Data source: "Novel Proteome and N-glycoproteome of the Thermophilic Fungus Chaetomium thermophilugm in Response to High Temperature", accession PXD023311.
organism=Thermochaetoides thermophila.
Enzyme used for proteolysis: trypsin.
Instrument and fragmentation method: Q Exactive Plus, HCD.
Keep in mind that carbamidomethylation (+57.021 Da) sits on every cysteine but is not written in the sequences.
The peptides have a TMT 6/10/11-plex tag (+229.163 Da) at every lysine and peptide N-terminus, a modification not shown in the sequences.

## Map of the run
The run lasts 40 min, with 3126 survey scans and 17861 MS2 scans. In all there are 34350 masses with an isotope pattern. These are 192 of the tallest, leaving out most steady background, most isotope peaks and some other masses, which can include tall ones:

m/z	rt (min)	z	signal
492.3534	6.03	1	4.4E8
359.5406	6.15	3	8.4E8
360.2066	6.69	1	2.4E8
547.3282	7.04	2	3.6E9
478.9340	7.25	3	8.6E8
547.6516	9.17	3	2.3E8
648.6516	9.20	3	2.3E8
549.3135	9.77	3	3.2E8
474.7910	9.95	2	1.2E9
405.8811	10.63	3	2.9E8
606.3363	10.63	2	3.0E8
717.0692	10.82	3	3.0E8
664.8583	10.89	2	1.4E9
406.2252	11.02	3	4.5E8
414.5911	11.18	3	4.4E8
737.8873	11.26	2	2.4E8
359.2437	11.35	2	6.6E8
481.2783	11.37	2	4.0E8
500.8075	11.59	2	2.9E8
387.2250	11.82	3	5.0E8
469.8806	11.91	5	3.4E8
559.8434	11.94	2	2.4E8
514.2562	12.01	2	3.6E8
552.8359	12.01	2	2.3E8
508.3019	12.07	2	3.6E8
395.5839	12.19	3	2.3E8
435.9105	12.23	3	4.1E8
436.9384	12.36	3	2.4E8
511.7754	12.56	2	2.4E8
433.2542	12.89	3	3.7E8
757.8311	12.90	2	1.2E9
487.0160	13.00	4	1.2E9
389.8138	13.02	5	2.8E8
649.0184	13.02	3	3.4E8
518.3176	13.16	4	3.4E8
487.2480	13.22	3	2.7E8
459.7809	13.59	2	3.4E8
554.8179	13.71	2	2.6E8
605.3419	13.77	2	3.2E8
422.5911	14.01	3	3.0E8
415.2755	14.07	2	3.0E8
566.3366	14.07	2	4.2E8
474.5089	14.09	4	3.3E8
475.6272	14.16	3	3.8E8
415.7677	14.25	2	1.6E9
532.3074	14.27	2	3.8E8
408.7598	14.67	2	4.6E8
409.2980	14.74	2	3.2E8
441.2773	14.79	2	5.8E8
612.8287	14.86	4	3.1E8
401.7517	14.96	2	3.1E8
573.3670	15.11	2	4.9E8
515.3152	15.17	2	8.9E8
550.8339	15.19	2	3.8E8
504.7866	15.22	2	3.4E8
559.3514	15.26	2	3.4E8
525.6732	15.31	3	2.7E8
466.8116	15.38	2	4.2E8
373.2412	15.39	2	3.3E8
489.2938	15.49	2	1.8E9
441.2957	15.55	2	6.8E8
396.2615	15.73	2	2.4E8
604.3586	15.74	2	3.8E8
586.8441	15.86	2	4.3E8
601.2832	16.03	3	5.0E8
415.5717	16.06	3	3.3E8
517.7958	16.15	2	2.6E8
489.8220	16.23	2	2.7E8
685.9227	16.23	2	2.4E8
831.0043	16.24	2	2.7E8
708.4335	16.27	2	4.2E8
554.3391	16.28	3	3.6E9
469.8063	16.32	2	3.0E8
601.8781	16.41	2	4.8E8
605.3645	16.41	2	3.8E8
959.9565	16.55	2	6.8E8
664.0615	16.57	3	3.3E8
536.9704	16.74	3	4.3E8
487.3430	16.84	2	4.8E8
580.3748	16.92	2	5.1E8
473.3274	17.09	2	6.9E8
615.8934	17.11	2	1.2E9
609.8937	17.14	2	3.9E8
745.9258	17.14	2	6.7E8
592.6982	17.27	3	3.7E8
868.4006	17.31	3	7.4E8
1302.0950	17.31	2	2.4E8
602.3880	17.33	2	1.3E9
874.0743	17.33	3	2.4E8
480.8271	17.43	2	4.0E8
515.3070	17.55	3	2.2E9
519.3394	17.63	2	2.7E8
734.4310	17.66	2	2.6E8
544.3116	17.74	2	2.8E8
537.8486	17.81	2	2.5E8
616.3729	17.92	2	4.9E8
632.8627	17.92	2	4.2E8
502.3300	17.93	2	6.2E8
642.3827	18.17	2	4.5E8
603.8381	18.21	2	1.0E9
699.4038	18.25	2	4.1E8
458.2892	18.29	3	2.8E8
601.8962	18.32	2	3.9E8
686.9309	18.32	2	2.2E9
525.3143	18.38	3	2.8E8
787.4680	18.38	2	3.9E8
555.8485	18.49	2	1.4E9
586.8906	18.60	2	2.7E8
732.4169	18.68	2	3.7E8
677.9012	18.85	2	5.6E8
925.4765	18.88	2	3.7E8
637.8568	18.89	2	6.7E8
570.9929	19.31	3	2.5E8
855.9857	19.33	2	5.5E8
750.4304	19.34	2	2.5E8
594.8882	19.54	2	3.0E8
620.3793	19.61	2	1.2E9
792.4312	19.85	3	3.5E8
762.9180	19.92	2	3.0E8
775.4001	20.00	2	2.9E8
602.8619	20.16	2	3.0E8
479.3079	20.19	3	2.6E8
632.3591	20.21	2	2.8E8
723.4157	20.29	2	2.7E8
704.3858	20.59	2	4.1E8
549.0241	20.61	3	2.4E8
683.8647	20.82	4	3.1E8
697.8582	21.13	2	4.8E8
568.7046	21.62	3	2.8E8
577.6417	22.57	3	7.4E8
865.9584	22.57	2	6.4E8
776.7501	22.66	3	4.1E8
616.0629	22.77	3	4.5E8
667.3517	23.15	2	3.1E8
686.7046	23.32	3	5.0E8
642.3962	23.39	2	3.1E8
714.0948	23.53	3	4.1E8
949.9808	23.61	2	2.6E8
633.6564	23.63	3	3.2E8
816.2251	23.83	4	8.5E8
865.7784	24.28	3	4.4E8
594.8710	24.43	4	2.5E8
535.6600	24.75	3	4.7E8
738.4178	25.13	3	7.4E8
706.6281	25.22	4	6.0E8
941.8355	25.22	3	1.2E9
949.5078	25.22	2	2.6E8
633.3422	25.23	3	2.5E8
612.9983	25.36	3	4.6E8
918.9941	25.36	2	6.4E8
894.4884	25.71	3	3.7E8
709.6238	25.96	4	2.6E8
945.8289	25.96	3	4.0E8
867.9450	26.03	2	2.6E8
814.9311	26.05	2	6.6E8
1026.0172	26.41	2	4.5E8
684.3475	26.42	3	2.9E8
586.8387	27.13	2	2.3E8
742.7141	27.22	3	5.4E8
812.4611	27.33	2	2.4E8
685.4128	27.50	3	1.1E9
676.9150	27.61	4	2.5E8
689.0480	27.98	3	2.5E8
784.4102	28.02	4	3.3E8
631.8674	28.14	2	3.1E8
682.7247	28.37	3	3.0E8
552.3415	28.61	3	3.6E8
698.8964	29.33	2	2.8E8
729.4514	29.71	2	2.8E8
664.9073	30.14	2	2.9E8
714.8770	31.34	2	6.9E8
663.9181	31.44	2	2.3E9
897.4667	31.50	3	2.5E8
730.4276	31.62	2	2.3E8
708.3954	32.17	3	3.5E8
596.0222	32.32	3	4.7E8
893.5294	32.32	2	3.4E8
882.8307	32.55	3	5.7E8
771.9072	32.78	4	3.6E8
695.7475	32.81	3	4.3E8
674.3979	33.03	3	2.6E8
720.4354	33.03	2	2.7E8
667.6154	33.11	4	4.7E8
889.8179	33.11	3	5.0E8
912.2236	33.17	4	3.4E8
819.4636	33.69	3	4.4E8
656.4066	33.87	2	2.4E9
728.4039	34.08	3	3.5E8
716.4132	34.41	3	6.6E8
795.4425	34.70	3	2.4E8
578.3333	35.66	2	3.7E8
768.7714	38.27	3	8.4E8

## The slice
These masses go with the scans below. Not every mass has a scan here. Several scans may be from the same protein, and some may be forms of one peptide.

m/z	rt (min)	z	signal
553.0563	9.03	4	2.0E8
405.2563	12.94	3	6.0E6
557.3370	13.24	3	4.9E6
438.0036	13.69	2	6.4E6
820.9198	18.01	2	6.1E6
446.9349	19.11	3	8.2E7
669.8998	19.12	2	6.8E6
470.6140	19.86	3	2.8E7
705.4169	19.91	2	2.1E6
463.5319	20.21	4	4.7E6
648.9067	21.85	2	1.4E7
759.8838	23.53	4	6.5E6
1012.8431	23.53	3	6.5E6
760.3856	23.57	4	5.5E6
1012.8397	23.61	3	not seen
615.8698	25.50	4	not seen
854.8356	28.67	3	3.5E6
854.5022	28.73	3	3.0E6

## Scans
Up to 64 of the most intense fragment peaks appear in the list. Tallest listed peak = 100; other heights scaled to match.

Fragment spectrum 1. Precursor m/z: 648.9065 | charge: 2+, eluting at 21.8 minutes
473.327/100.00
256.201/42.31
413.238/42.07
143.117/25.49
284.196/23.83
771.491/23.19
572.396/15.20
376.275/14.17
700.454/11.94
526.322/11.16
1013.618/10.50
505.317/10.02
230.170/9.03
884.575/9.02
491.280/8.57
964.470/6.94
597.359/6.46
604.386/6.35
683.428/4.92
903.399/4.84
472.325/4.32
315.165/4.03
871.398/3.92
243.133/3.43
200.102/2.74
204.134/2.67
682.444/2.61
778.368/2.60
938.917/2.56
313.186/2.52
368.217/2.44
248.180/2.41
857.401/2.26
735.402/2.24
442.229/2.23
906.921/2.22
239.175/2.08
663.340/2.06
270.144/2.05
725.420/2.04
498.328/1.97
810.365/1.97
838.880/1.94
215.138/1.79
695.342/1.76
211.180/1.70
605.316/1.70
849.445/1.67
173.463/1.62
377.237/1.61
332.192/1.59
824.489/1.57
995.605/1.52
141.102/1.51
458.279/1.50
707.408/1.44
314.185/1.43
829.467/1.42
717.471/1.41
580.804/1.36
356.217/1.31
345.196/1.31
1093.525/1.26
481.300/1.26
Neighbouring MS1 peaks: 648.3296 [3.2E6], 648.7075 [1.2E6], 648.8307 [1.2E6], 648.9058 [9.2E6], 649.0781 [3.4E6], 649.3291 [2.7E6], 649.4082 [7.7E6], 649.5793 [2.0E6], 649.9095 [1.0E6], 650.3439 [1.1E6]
Candidate sequences: {"QPAAQPVK": "45%", "QPAAQVPK": "5%"}
Protein: ATP-dependent RNA helicase-like protein (CTHT_0070680, G0SFG0, Chaetomium thermophilum), if the peptide is right
Assigned peaks, taking the likeliest candidate: 376.275 is y_1; 572.396 is y_3; 700.454 is y_4; 771.491 is y_5; 526.322 is b_3; 597.359 is b_4; 725.420 is b_5; 682.444 is y_4-H2O; 683.428 is y_4-NH3; 707.408 is b_5-H2O; 498.328 is a_3; 230.170 is whole tag

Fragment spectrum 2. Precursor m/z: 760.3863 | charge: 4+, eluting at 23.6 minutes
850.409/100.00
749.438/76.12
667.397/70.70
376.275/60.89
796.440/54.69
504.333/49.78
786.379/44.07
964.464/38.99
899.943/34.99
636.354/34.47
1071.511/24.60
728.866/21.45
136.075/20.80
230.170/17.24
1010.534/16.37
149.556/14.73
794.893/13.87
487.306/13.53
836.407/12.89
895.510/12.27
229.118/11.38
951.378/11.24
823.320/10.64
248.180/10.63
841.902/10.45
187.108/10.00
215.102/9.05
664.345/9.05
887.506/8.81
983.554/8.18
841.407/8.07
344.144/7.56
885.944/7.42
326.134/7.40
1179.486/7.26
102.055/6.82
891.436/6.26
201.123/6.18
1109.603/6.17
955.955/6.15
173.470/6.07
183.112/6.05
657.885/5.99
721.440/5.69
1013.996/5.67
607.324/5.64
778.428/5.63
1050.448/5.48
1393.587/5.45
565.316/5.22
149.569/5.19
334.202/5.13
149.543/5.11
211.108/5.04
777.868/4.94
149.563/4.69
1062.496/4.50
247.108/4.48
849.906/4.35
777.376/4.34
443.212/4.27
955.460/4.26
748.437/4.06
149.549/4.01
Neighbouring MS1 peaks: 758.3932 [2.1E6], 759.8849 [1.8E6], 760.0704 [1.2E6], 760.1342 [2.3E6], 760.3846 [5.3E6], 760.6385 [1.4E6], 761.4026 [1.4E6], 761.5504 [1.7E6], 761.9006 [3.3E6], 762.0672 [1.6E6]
Candidate sequences: {"STFAIPHTENEDQVEVDVEYQK via the M+2 peak": "99%"}
Protein: Eukaryotic translation initiation factor 3 subunit F (CTHT_0051990, G0SDJ3, Chaetomium thermophilum)
Assigned peaks: 376.275 is y_1; 504.333 is y_2; 667.397 is y_3; 334.202 is y_3^2; 796.440 is y_4; 895.510 is y_5; 1010.534 is y_6; 1109.603 is y_7; 565.316 is b_3; 636.354 is b_4; 749.438 is b_5; 983.554 is b_7; 607.324 is b_9^2; 664.345 is b_10^2; 728.866 is b_11^2; 786.379 is b_12^2; 850.409 is b_13^2; 899.943 is b_14^2; 964.464 is b_15^2; 1013.996 is b_16^2; 1071.511 is b_17^2; 487.306 is y_2-NH3; 778.428 is y_4-H2O; 777.376 is b_12-H2O^2; 777.868 is b_12-NH3^2; 841.407 is b_13-H2O^2; 841.902 is b_13-NH3^2; 891.436 is b_14-NH3^2; 955.460 is b_15-H2O^2; 955.955 is b_15-NH3^2; 1062.496 is b_17-H2O^2; 721.440 is a_5; 187.108 is internal-VD-CO; 201.123 is internal-VE-CO; 211.108 is internal-VE-H2O; 215.102 is internal-VD; 229.118 is internal-VE; 326.134 is internal-EVD-H2O; 344.144 is internal-EVD; 443.212 is internal-VEVD; 102.055 is imm. E; 136.075 is imm. Y; 230.170 is whole tag

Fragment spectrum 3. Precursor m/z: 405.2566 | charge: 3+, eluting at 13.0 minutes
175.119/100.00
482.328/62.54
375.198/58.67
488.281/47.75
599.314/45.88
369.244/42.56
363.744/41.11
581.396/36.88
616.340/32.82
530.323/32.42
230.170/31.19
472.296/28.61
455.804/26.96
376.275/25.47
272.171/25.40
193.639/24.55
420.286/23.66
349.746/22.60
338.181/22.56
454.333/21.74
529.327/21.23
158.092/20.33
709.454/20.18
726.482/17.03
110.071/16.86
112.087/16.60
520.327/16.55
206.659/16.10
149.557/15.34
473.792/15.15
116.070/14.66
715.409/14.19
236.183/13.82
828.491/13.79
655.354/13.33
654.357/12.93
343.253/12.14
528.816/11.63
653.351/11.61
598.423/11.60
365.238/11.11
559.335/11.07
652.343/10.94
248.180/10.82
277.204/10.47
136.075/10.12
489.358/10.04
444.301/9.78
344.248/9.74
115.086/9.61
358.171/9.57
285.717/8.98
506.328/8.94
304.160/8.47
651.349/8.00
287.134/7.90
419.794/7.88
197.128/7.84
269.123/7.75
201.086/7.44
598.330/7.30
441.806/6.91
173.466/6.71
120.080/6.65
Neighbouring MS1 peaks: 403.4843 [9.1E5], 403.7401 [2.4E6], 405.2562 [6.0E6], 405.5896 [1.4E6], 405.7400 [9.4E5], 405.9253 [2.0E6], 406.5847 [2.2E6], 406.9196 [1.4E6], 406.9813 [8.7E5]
Candidate sequences: {"RLVQIAER": "99%"}
Protein: Putative thiamin pyrophosphate binding protein (CTHT_0021400, G0S3I7, Chaetomium thermophilum)
Assigned peaks: 175.119 is y_1; 304.160 is y_2; 375.198 is y_3; 488.281 is y_4; 616.340 is y_5; 715.409 is y_6; 828.491 is y_7; 193.639 is b_1^2; 598.423 is b_3; 726.482 is b_4; 363.744 is b_4^2; 420.286 is b_5^2; 455.804 is b_6^2; 520.327 is b_7^2; 158.092 is y_1-NH3; 287.134 is y_2-NH3; 358.171 is y_3-NH3; 598.330 is y_5-H2O; 599.314 is y_5-NH3; 482.328 is b_2-NH3; 581.396 is b_3-NH3; 709.454 is b_4-NH3; 201.086 is internal-AE; 112.087 is imm. R-NH3; 230.170 is whole tag

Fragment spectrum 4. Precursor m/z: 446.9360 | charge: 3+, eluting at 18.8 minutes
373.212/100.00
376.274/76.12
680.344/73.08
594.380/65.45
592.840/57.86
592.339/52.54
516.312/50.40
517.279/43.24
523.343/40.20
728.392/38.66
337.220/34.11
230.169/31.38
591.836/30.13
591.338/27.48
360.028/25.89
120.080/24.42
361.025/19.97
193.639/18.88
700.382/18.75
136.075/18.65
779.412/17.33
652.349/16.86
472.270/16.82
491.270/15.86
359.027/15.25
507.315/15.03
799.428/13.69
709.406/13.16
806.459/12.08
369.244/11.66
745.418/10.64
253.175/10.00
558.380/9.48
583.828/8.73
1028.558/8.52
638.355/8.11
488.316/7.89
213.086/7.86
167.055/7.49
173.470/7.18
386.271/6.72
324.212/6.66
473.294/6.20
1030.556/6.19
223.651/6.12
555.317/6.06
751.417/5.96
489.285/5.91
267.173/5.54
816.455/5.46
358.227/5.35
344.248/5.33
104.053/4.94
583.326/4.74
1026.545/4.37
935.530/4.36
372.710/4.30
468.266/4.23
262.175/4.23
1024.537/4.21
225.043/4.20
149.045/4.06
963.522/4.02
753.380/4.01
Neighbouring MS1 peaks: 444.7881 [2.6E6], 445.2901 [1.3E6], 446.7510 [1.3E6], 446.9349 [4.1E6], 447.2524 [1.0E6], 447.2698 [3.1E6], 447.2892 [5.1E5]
Candidate sequences: {"RFPDAFK": "99%"}
Protein: 60S ribosomal protein L10-like protein (CTHT_0063830, G0SEI1, Chaetomium thermophilum)
Assigned peaks: 376.274 is y_1; 523.343 is y_2; 262.175 is y_2^2; 594.380 is y_3; 709.406 is y_4; 806.459 is y_5; 386.271 is b_1; 193.639 is b_1^2; 267.173 is b_2^2; 745.418 is b_4; 373.212 is b_4^2; 816.455 is b_5; 963.522 is b_6; 468.266 is y_6-H2O^2; 516.312 is b_2-NH3; 728.392 is b_4-NH3; 799.428 is b_5-NH3; 935.530 is a_6; 213.086 is internal-PD; 120.080 is imm. F; 230.169 is whole tag

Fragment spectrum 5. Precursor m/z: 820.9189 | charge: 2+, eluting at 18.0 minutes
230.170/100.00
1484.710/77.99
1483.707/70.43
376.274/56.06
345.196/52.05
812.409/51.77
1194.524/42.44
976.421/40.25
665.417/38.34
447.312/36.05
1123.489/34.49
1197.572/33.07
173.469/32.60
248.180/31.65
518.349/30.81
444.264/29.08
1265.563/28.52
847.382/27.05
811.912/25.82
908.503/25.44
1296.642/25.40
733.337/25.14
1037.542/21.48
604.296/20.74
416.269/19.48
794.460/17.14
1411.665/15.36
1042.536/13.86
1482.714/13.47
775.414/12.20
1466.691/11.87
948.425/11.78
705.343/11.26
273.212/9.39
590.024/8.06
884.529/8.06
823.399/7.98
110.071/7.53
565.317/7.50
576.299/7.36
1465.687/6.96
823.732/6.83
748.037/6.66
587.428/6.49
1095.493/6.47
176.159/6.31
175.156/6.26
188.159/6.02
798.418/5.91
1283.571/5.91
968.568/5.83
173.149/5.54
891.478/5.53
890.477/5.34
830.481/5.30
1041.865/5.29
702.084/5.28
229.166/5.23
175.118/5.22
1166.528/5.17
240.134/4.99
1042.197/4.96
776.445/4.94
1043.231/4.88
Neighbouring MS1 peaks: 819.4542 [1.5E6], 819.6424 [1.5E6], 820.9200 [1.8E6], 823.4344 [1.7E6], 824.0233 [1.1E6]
Candidate sequences: {"DVCENEFAAK": "99%"}
Protein: Importin N-terminal domain-containing protein (CTHT_0058700, G0SCX4, Chaetomium thermophilum)
Assigned peaks: 376.274 is y_1; 447.312 is y_2; 518.349 is y_3; 665.417 is y_4; 794.460 is y_5; 908.503 is y_6; 1037.542 is y_7; 1197.572 is y_8; 1296.642 is y_9; 345.196 is b_1; 444.264 is b_2; 604.296 is b_3; 733.337 is b_4; 847.382 is b_5; 976.421 is b_6; 1123.489 is b_7; 1194.524 is b_8; 1265.563 is b_9; 776.445 is y_5-H2O; 891.478 is y_6-NH3; 416.269 is a_2; 576.299 is a_3; 705.343 is a_4; 948.425 is a_6; 1095.493 is a_7; 1166.528 is a_8; 811.912 is parent-H2O^2; 812.409 is parent-NH3^2; 230.170 is whole tag

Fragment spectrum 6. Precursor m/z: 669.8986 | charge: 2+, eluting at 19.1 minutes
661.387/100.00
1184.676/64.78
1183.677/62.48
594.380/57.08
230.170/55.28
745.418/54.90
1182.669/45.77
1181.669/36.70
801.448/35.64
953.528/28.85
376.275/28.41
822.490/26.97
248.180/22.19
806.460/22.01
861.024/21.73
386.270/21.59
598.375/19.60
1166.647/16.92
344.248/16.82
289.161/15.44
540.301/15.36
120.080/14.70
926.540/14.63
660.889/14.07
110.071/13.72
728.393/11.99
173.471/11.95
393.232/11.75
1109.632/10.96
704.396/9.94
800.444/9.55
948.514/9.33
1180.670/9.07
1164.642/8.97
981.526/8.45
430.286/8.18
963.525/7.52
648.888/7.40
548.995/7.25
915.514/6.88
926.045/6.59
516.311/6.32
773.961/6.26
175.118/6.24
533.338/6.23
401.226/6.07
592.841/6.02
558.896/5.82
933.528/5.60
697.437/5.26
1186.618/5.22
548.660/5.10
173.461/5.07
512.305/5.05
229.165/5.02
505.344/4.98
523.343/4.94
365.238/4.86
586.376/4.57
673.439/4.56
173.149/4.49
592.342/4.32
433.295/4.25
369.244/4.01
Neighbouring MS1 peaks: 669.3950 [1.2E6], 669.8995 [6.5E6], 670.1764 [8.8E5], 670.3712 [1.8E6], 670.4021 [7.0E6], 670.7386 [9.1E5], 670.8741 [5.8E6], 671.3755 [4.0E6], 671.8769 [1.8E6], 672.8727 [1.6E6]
The same neutral mass as scan 4, at another charge and at about the same time. Shared peaks include that scan's b_1, b_4, b_6, y_1, y_2, y_3 and y_5.
Candidate sequences: {"RFPDAFK": "98%"}
Protein: 60S ribosomal protein L10-like protein (CTHT_0063830, G0SEI1, Chaetomium thermophilum)
Assigned peaks: 376.275 is y_1; 523.343 is y_2; 594.380 is y_3; 806.460 is y_5; 953.528 is y_6; 386.270 is b_1; 533.338 is b_2; 745.418 is b_4; 963.525 is b_6; 516.311 is b_2-NH3; 728.393 is b_4-NH3; 505.344 is a_2; 660.889 is parent-H2O^2; 661.387 is parent-NH3^2; 120.080 is imm. F; 230.170 is whole tag

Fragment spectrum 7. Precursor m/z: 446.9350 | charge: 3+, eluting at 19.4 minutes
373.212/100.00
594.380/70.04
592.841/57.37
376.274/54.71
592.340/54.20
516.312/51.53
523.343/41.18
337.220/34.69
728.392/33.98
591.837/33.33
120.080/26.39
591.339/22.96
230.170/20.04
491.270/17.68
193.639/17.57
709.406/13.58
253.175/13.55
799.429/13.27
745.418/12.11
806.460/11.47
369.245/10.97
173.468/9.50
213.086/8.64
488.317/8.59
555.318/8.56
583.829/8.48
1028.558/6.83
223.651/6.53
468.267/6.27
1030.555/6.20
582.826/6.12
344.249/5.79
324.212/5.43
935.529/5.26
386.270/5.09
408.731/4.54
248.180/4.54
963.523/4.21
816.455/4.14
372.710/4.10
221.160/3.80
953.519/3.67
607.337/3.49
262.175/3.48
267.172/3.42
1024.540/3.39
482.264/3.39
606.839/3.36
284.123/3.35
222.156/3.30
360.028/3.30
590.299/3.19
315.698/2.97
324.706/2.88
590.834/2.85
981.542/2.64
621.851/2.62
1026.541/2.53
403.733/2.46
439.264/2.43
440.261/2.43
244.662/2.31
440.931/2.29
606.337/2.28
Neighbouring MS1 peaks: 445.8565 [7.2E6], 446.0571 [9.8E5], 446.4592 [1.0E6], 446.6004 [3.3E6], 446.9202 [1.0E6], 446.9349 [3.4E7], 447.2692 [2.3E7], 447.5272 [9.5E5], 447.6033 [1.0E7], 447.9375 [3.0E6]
The same neutral mass as scan 6, at another charge and at about the same time. Recurring here: scan 6's b_1, b_4, b_6, y_1, y_2, y_3, y_5 and y_6.
Candidate sequences: {"RFPDAFK": "99%"}
Protein: 60S ribosomal protein L10-like protein (CTHT_0063830, G0SEI1, Chaetomium thermophilum)
Assigned peaks: 376.274 is y_1; 523.343 is y_2; 262.175 is y_2^2; 594.380 is y_3; 709.406 is y_4; 806.460 is y_5; 403.733 is y_5^2; 953.519 is y_6; 386.270 is b_1; 193.639 is b_1^2; 267.172 is b_2^2; 315.698 is b_3^2; 745.418 is b_4; 373.212 is b_4^2; 816.455 is b_5; 408.731 is b_5^2; 963.523 is b_6; 482.264 is b_6^2; 516.312 is b_2-NH3; 728.392 is b_4-NH3; 799.429 is b_5-NH3; 935.529 is a_6; 440.931 is parent-H2O^3; 213.086 is internal-PD; 284.123 is internal-PDA; 120.080 is imm. F; 230.170 is whole tag

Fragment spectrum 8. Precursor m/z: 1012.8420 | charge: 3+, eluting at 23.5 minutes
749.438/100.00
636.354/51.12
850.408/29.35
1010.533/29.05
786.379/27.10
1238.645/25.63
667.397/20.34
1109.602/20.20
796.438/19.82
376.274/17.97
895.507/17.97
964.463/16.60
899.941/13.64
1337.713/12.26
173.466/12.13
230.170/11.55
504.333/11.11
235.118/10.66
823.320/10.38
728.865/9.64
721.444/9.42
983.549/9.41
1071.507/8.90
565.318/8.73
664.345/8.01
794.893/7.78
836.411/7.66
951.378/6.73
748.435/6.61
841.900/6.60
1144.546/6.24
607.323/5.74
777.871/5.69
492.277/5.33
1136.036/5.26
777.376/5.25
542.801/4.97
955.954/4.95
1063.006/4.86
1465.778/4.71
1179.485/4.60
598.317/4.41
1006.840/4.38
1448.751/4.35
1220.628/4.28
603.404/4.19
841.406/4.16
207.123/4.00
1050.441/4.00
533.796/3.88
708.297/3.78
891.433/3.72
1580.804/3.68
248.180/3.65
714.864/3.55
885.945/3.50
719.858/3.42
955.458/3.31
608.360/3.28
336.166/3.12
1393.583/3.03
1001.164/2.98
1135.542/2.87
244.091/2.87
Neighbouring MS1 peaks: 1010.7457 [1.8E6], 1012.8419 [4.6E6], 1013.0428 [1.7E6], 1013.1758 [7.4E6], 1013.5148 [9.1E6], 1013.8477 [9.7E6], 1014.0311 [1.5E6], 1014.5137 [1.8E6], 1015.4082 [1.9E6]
Candidate sequences: {"STFAIPHTENEDQVEVDVEYQK": "99%"}
Protein: Eukaryotic translation initiation factor 3 subunit F (CTHT_0051990, G0SDJ3, Chaetomium thermophilum)
Assigned peaks: 376.274 is y_1; 504.333 is y_2; 667.397 is y_3; 796.438 is y_4; 895.507 is y_5; 1010.533 is y_6; 1109.602 is y_7; 1238.645 is y_8; 1337.713 is y_9; 1465.778 is y_10; 1580.804 is y_11; 1144.546 is y_17^2; 565.318 is b_3; 636.354 is b_4; 749.438 is b_5; 983.549 is b_7; 492.277 is b_7^2; 542.801 is b_8^2; 607.323 is b_9^2; 664.345 is b_10^2; 728.865 is b_11^2; 786.379 is b_12^2; 850.408 is b_13^2; 899.941 is b_14^2; 964.463 is b_15^2; 1071.507 is b_17^2; 1220.628 is y_8-H2O; 1448.751 is y_10-NH3; 1135.542 is y_17-H2O^2; 1136.036 is y_17-NH3^2; 533.796 is b_8-H2O^2; 598.317 is b_9-H2O^2; 719.858 is b_11-H2O^2; 777.376 is b_12-H2O^2; 777.871 is b_12-NH3^2; 841.406 is b_13-H2O^2; 841.900 is b_13-NH3^2; 891.433 is b_14-NH3^2; 955.458 is b_15-H2O^2; 955.954 is b_15-NH3^2; 1063.006 is b_17-NH3^2; 608.360 is a_4; 721.444 is a_5; 1006.840 is parent-H2O^3; 207.123 is internal-PH-CO; 235.118 is internal-PH; 244.091 is internal-EN; 336.166 is internal-PHT; 708.297 is internal-PHTENE; 230.170 is whole tag

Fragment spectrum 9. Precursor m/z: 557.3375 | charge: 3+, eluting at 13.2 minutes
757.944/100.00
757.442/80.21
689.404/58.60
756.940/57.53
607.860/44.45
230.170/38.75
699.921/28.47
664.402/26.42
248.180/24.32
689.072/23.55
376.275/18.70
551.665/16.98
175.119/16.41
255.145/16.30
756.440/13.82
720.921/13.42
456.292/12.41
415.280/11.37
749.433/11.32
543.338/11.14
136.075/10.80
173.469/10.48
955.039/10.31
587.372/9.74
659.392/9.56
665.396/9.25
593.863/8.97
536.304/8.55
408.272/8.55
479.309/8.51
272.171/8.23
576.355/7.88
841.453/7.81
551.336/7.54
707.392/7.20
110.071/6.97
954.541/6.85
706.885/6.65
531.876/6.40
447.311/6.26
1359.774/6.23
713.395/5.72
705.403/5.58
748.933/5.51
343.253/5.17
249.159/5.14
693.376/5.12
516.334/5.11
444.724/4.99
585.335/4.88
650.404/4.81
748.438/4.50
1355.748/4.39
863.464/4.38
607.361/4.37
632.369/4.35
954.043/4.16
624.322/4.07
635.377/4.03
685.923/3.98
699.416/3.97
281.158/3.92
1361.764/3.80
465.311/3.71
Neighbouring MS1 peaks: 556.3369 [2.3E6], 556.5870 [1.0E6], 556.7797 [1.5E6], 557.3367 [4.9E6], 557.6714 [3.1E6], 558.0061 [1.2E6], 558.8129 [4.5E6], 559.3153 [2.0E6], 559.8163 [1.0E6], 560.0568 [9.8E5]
Candidate sequences: {"LKEQQELAPR": "99%"}
Protein: Putative rab guanyl-nucleotide exchange factor (CTHT_0000130, G0RXR6, Chaetomium thermophilum)
Assigned peaks: 175.119 is y_1; 272.171 is y_2; 456.292 is y_4; 585.335 is y_5; 713.395 is y_6; 841.453 is y_7; 281.158 is y_7^3; 343.253 is b_1; 415.280 is b_3^2; 479.309 is b_4^2; 543.338 is b_5^2; 607.860 is b_6^2; 664.402 is b_7^2; 699.921 is b_8^2; 255.145 is y_2-NH3; 551.336 is parent-H2O^3; 551.665 is parent-NH3^3; 230.170 is whole tag

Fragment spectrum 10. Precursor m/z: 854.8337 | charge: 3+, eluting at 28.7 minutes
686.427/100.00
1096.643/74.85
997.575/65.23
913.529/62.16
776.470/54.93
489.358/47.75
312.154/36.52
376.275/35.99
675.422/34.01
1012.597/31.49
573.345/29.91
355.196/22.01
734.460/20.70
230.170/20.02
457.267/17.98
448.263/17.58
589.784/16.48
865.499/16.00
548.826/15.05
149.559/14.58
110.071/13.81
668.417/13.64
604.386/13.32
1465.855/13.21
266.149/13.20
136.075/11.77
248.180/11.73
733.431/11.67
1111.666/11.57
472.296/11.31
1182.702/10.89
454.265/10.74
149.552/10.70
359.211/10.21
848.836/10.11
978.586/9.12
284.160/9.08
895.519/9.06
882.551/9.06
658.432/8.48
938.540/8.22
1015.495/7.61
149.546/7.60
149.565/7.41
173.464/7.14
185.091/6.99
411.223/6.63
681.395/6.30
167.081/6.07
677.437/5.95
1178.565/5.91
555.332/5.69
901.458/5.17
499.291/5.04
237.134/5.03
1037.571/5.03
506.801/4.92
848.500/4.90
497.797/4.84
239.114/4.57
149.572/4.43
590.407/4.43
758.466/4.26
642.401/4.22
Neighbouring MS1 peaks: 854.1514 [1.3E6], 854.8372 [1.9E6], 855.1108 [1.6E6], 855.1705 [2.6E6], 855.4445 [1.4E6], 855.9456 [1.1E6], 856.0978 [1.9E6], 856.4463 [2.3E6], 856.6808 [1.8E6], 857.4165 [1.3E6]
Candidate sequences: {"EITIPVDVPSVAVVHTADIK via the M+1 peak": "99%"}
Protein: Putative rab guanyl-nucleotide exchange factor (CTHT_0000130, G0RXR6, Chaetomium thermophilum)
Assigned peaks: 376.275 is y_1; 489.358 is y_2; 604.386 is y_3; 675.422 is y_4; 776.470 is y_5; 913.529 is y_6; 457.267 is y_6^2; 1012.597 is y_7; 506.801 is y_7^2; 1111.666 is y_8; 1182.702 is y_9; 1465.855 is y_12; 733.431 is y_12^2; 938.540 is y_16^2; 359.211 is b_1; 472.296 is b_2; 573.345 is b_3; 686.427 is b_4; 882.551 is b_6; 997.575 is b_7; 1096.643 is b_8; 758.466 is y_5-H2O; 895.519 is y_6-H2O; 448.263 is y_6-H2O^2; 497.797 is y_7-H2O^2; 555.332 is b_3-H2O; 668.417 is b_4-H2O; 658.432 is a_4; 848.500 is parent-H2O^3; 167.081 is internal-PS-H2O; 185.091 is internal-PS; 237.134 is internal-VH; 239.114 is internal-HT; 266.149 is internal-VPS-H2O; 284.160 is internal-VPS; 312.154 is internal-PVD; 355.196 is internal-PSVA; 411.223 is internal-PVDV; 454.265 is internal-PSVAV; 110.071 is imm. H; 230.170 is whole tag; 848.836 is parent-H2O^3+i

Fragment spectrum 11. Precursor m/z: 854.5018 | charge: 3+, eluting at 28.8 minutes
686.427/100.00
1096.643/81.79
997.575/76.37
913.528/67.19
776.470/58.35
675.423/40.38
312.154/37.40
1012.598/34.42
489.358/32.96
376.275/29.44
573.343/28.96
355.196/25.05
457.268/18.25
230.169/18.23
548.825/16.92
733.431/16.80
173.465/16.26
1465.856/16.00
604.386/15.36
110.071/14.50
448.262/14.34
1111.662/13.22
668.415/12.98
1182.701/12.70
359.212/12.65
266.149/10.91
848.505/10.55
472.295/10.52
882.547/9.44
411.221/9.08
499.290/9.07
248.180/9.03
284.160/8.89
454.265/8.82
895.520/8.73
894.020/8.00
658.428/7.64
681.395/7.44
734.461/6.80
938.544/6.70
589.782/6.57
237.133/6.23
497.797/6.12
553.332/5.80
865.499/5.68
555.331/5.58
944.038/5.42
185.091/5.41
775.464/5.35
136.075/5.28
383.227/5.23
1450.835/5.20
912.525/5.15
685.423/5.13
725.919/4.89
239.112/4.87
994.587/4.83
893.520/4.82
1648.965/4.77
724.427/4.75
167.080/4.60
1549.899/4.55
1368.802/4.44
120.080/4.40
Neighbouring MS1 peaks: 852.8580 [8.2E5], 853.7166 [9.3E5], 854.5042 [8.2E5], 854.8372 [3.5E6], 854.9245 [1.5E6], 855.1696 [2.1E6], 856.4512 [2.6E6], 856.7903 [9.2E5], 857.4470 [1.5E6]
Candidate sequences: {"EITIPVDVPSVAVVHTADIK": "99%"}
Protein: Putative rab guanyl-nucleotide exchange factor (CTHT_0000130, G0RXR6, Chaetomium thermophilum)
Assigned peaks: 376.275 is y_1; 489.358 is y_2; 604.386 is y_3; 675.423 is y_4; 776.470 is y_5; 913.528 is y_6; 457.268 is y_6^2; 1012.598 is y_7; 1111.662 is y_8; 1182.701 is y_9; 1368.802 is y_11; 1465.856 is y_12; 733.431 is y_12^2; 938.544 is y_16^2; 359.212 is b_1; 472.295 is b_2; 573.343 is b_3; 686.427 is b_4; 882.547 is b_6; 997.575 is b_7; 1096.643 is b_8; 1450.835 is b_12; 1549.899 is b_13; 1648.965 is b_14; 893.520 is b_15^2; 944.038 is b_16^2; 895.520 is y_6-H2O; 448.262 is y_6-H2O^2; 994.587 is y_7-H2O; 497.797 is y_7-H2O^2; 724.427 is y_12-H2O^2; 555.331 is b_3-H2O; 668.415 is b_4-H2O; 658.428 is a_4; 848.505 is parent-H2O^3; 167.080 is internal-PS-H2O; 185.091 is internal-PS; 237.133 is internal-VH; 239.112 is internal-HT; 266.149 is internal-VPS-H2O; 284.160 is internal-VPS; 312.154 is internal-PVD; 355.196 is internal-PSVA; 383.227 is internal-VPSV; 411.221 is internal-PVDV; 454.265 is internal-PSVAV; 553.332 is internal-PSVAVV; 110.071 is imm. H; 230.169 is whole tag; 894.020 is b_15^2+i

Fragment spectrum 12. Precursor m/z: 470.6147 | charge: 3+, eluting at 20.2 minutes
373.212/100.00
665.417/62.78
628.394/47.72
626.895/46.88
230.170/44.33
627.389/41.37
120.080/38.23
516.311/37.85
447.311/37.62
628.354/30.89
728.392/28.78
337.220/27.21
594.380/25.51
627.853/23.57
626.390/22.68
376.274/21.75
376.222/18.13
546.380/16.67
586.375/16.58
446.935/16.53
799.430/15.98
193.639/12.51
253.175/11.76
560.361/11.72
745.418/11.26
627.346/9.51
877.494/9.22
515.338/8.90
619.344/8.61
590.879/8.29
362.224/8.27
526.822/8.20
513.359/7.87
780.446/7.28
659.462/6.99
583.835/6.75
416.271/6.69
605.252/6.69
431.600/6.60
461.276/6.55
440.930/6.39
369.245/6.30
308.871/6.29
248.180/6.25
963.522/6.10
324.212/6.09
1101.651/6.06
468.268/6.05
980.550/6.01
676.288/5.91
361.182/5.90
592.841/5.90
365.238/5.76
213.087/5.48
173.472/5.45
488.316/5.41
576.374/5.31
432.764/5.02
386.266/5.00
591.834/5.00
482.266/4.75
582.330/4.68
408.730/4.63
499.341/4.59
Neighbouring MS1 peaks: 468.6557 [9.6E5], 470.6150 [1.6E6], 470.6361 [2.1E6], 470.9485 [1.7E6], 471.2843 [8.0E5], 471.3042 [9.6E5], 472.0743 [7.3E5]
Compared with scan 4, this peptide measures about 71.04 Da heavier. The peaks in common include that scan's b_1, b_1^2, b_4, b_4^2 and b_6. Shifted by that mass: scan 4's y_1 to 447.311 (y_2 here), y_2 to 594.380 (y_3 here), y_3 to 665.417 (y_4 here), y_4 to 780.446 (y_5 here), y_5 to 877.494 (y_6 here).
Candidate sequences: {"RFPDAFKA": "99%"}
Protein: 60S ribosomal protein L10-like protein (CTHT_0063830, G0SEI1, Chaetomium thermophilum)
Assigned peaks: 447.311 is y_2; 594.380 is y_3; 665.417 is y_4; 780.446 is y_5; 877.494 is y_6; 386.266 is b_1; 193.639 is b_1^2; 745.418 is b_4; 373.212 is b_4^2; 408.730 is b_5^2; 963.522 is b_6; 482.266 is b_6^2; 516.311 is b_2-NH3; 728.392 is b_4-NH3; 799.430 is b_5-NH3; 213.087 is internal-PD; 120.080 is imm. F; 230.170 is whole tag

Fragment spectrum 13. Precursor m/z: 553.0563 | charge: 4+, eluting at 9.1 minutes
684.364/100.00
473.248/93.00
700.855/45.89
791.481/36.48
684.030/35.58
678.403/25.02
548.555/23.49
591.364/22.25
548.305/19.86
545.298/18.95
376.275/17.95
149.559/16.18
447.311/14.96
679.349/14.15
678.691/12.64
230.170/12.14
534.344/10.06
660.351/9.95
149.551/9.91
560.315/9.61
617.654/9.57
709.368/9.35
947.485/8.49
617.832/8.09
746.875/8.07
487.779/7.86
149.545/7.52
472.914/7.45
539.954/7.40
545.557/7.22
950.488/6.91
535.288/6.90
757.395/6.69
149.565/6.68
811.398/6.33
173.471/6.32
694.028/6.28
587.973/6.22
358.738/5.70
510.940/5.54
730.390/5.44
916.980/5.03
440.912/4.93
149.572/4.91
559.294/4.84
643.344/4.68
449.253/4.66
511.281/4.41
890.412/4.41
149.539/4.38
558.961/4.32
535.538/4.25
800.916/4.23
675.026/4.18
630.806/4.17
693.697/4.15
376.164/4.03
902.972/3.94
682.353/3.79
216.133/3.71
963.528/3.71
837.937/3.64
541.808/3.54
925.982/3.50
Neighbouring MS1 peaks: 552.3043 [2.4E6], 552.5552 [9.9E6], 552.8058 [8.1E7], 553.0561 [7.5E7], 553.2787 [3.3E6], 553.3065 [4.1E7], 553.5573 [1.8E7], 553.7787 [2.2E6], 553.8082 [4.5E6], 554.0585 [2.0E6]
Candidate sequences: unidentified

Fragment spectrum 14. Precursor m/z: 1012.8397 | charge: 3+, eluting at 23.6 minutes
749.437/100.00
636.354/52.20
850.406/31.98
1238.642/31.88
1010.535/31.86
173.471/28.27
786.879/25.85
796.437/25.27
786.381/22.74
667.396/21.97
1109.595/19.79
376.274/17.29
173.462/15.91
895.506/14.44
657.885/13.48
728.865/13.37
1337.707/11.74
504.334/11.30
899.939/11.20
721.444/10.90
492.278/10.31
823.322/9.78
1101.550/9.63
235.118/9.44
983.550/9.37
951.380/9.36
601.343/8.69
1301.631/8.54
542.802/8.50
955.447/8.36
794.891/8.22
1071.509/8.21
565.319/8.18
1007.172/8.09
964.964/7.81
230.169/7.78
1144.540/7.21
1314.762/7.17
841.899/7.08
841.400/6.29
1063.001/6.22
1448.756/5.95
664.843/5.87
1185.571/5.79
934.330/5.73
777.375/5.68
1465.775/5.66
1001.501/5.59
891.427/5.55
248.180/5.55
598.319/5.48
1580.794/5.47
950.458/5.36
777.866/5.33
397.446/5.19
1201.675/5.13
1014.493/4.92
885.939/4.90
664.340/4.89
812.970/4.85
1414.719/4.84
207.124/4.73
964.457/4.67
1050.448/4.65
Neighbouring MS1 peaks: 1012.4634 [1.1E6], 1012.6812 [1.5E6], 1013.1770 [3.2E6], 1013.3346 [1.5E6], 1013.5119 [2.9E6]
The same precursor as scan 8 and at about the same time. Recurring here: scan 8's y_5, y_6, y_7, y_8, y_9, y_10, y_11 and y_17^2.
Candidate sequences: {"STFAIPHTENEDQVEVDVEYQK": "99%"}
Protein: Eukaryotic translation initiation factor 3 subunit F (CTHT_0051990, G0SDJ3, Chaetomium thermophilum)
Assigned peaks: 376.274 is y_1; 504.334 is y_2; 667.396 is y_3; 796.437 is y_4; 895.506 is y_5; 1010.535 is y_6; 1109.595 is y_7; 1238.642 is y_8; 1337.707 is y_9; 1465.775 is y_10; 1580.794 is y_11; 1144.540 is y_17^2; 565.319 is b_3; 636.354 is b_4; 749.437 is b_5; 983.550 is b_7; 492.278 is b_7^2; 542.802 is b_8^2; 664.340 is b_10^2; 728.865 is b_11^2; 786.381 is b_12^2; 850.406 is b_13^2; 899.939 is b_14^2; 964.457 is b_15^2; 1071.509 is b_17^2; 1185.571 is b_19^2; 1448.756 is y_10-NH3; 1301.631 is y_20-NH3^2; 598.319 is b_9-H2O^2; 777.375 is b_12-H2O^2; 777.866 is b_12-NH3^2; 841.400 is b_13-H2O^2; 841.899 is b_13-NH3^2; 891.427 is b_14-NH3^2; 955.447 is b_15-H2O^2; 1063.001 is b_17-NH3^2; 721.444 is a_5; 1007.172 is parent-NH3^3; 207.124 is internal-PH-CO; 235.118 is internal-PH; 230.169 is whole tag; 664.843 is b_10^2+i; 786.879 is b_12^2+i; 964.964 is b_15^2+i

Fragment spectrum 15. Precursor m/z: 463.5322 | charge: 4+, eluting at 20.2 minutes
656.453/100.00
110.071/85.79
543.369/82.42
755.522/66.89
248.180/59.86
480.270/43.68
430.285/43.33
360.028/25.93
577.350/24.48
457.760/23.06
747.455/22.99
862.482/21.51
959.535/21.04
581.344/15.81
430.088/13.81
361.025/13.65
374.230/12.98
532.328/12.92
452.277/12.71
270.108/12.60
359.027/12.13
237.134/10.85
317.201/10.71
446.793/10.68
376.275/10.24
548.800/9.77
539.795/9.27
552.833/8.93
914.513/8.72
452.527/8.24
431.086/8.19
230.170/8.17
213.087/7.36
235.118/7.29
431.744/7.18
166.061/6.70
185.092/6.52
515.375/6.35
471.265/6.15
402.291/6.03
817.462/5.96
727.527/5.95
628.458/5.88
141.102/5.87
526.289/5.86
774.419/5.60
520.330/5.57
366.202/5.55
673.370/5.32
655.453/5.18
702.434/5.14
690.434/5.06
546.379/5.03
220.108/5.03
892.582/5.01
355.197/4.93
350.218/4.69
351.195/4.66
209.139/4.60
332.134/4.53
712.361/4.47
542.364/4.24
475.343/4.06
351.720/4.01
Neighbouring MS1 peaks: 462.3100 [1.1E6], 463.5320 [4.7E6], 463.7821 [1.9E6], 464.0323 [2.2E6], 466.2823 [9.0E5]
Candidate sequences: no reliable match

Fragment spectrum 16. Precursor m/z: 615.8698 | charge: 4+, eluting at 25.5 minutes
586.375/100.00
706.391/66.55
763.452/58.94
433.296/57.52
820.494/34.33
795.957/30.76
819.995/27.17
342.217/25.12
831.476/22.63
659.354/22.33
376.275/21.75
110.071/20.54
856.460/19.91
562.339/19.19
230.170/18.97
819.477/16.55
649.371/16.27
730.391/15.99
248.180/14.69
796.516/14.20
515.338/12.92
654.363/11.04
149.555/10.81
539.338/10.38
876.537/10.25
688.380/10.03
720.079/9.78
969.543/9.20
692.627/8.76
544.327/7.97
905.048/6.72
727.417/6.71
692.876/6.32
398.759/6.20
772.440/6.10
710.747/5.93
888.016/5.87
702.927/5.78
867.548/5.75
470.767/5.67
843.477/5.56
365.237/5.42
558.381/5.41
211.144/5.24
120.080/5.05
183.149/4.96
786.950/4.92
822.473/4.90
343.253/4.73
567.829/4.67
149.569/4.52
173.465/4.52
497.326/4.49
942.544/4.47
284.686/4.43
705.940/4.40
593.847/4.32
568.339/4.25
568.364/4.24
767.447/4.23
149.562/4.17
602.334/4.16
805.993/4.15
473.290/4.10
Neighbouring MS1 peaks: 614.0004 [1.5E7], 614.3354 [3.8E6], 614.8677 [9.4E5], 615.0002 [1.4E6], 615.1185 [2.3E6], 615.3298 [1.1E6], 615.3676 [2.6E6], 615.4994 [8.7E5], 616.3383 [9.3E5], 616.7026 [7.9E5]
Candidate sequences: {"LATAPLAGEKDLLGSEGK via the M+3 peak": "99%"}
Protein: Eukaryotic translation initiation factor 3 subunit F (CTHT_0051990, G0SDJ3, Chaetomium thermophilum)
Assigned peaks: 376.275 is y_1; 433.296 is y_2; 562.339 is y_3; 649.371 is y_4; 706.391 is y_5; 819.477 is y_6; 702.927 is y_9^2; 767.447 is y_10^2; 795.957 is y_11^2; 831.476 is y_12^2; 888.016 is y_13^2; 343.253 is b_1; 515.338 is b_3; 586.375 is b_4; 796.516 is b_6; 867.548 is b_7; 705.940 is b_10^2; 763.452 is b_11^2; 819.995 is b_12^2; 876.537 is b_13^2; 905.048 is b_14^2; 544.327 is y_3-H2O; 688.380 is y_5-H2O; 786.950 is y_11-H2O^2; 822.473 is y_12-H2O^2; 497.326 is b_3-H2O; 568.364 is b_4-H2O; 558.381 is a_4; 183.149 is internal-PL-CO; 211.144 is internal-PL; 473.290 is internal-KD; 602.334 is internal-EKD; 659.354 is internal-GEKD; 230.170 is whole tag; 820.494 is b_12^2+i

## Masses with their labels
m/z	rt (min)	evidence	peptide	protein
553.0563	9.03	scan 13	unlabelled	-
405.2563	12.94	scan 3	RLVQIAER	Putative thiamin pyrophosphate binding protein (G0S3I7)
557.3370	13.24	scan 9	LKEQQELAPR	Putative rab guanyl-nucleotide exchange factor (G0RXR6)
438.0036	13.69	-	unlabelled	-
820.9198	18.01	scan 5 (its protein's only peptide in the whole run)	DVCENEFAAK	Importin N-terminal domain-containing protein (G0SCX4) (rests on one peptide)
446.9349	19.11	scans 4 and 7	RFPDAFK	60S ribosomal protein L10-like protein (G0SEI1)
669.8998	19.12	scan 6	RFPDAFK	60S ribosomal protein L10-like protein (G0SEI1)
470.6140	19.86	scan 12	RFPDAFKA	60S ribosomal protein L10-like protein (G0SEI1)
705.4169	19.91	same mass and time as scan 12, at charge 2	RFPDAFKA	60S ribosomal protein L10-like protein (G0SEI1)
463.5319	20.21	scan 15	unlabelled	-
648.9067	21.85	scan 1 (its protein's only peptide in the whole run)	QPAAQPVK (only a guess)	ATP-dependent RNA helicase-like protein (G0SFG0), if the peptide is right (rests on one peptide)
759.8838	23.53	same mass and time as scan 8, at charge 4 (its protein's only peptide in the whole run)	STFAIPHTENEDQVEVDVEYQK	Eukaryotic translation initiation factor 3 subunit F (G0SDJ3) (rests on one peptide)
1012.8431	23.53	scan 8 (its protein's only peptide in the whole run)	STFAIPHTENEDQVEVDVEYQK	Eukaryotic translation initiation factor 3 subunit F (G0SDJ3) (rests on one peptide)
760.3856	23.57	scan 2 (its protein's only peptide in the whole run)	STFAIPHTENEDQVEVDVEYQK via the M+2 peak	Eukaryotic translation initiation factor 3 subunit F (G0SDJ3) (rests on one peptide)
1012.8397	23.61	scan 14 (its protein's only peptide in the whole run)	STFAIPHTENEDQVEVDVEYQK	Eukaryotic translation initiation factor 3 subunit F (G0SDJ3) (rests on one peptide)
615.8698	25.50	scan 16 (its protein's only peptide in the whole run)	LATAPLAGEKDLLGSEGK via the M+3 peak	Eukaryotic translation initiation factor 3 subunit F (G0SDJ3) (rests on one peptide)
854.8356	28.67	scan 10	EITIPVDVPSVAVVHTADIK via the M+1 peak	Putative rab guanyl-nucleotide exchange factor (G0RXR6)
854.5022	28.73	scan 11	EITIPVDVPSVAVVHTADIK	Putative rab guanyl-nucleotide exchange factor (G0RXR6)

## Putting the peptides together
- Scans 2, 8, 14 and 16: 2 peptides of Eukaryotic translation initiation factor 3 subunit F (CTHT_0051990, G0SDJ3, Chaetomium thermophilum). These scans cover residues 77-98 and 304-321 of its 384 residues.
- Scans 4, 6, 7 and 12: 2 peptides of 60S ribosomal protein L10-like protein (CTHT_0063830, G0SEI1, Chaetomium thermophilum). These scans cover residues 212-219 of its 219 residues.
- Scans 9, 10 and 11: 2 peptides of Putative rab guanyl-nucleotide exchange factor (CTHT_0000130, G0RXR6, Chaetomium thermophilum). These scans cover residues 485-494 and 1359-1378 of its 1545 residues.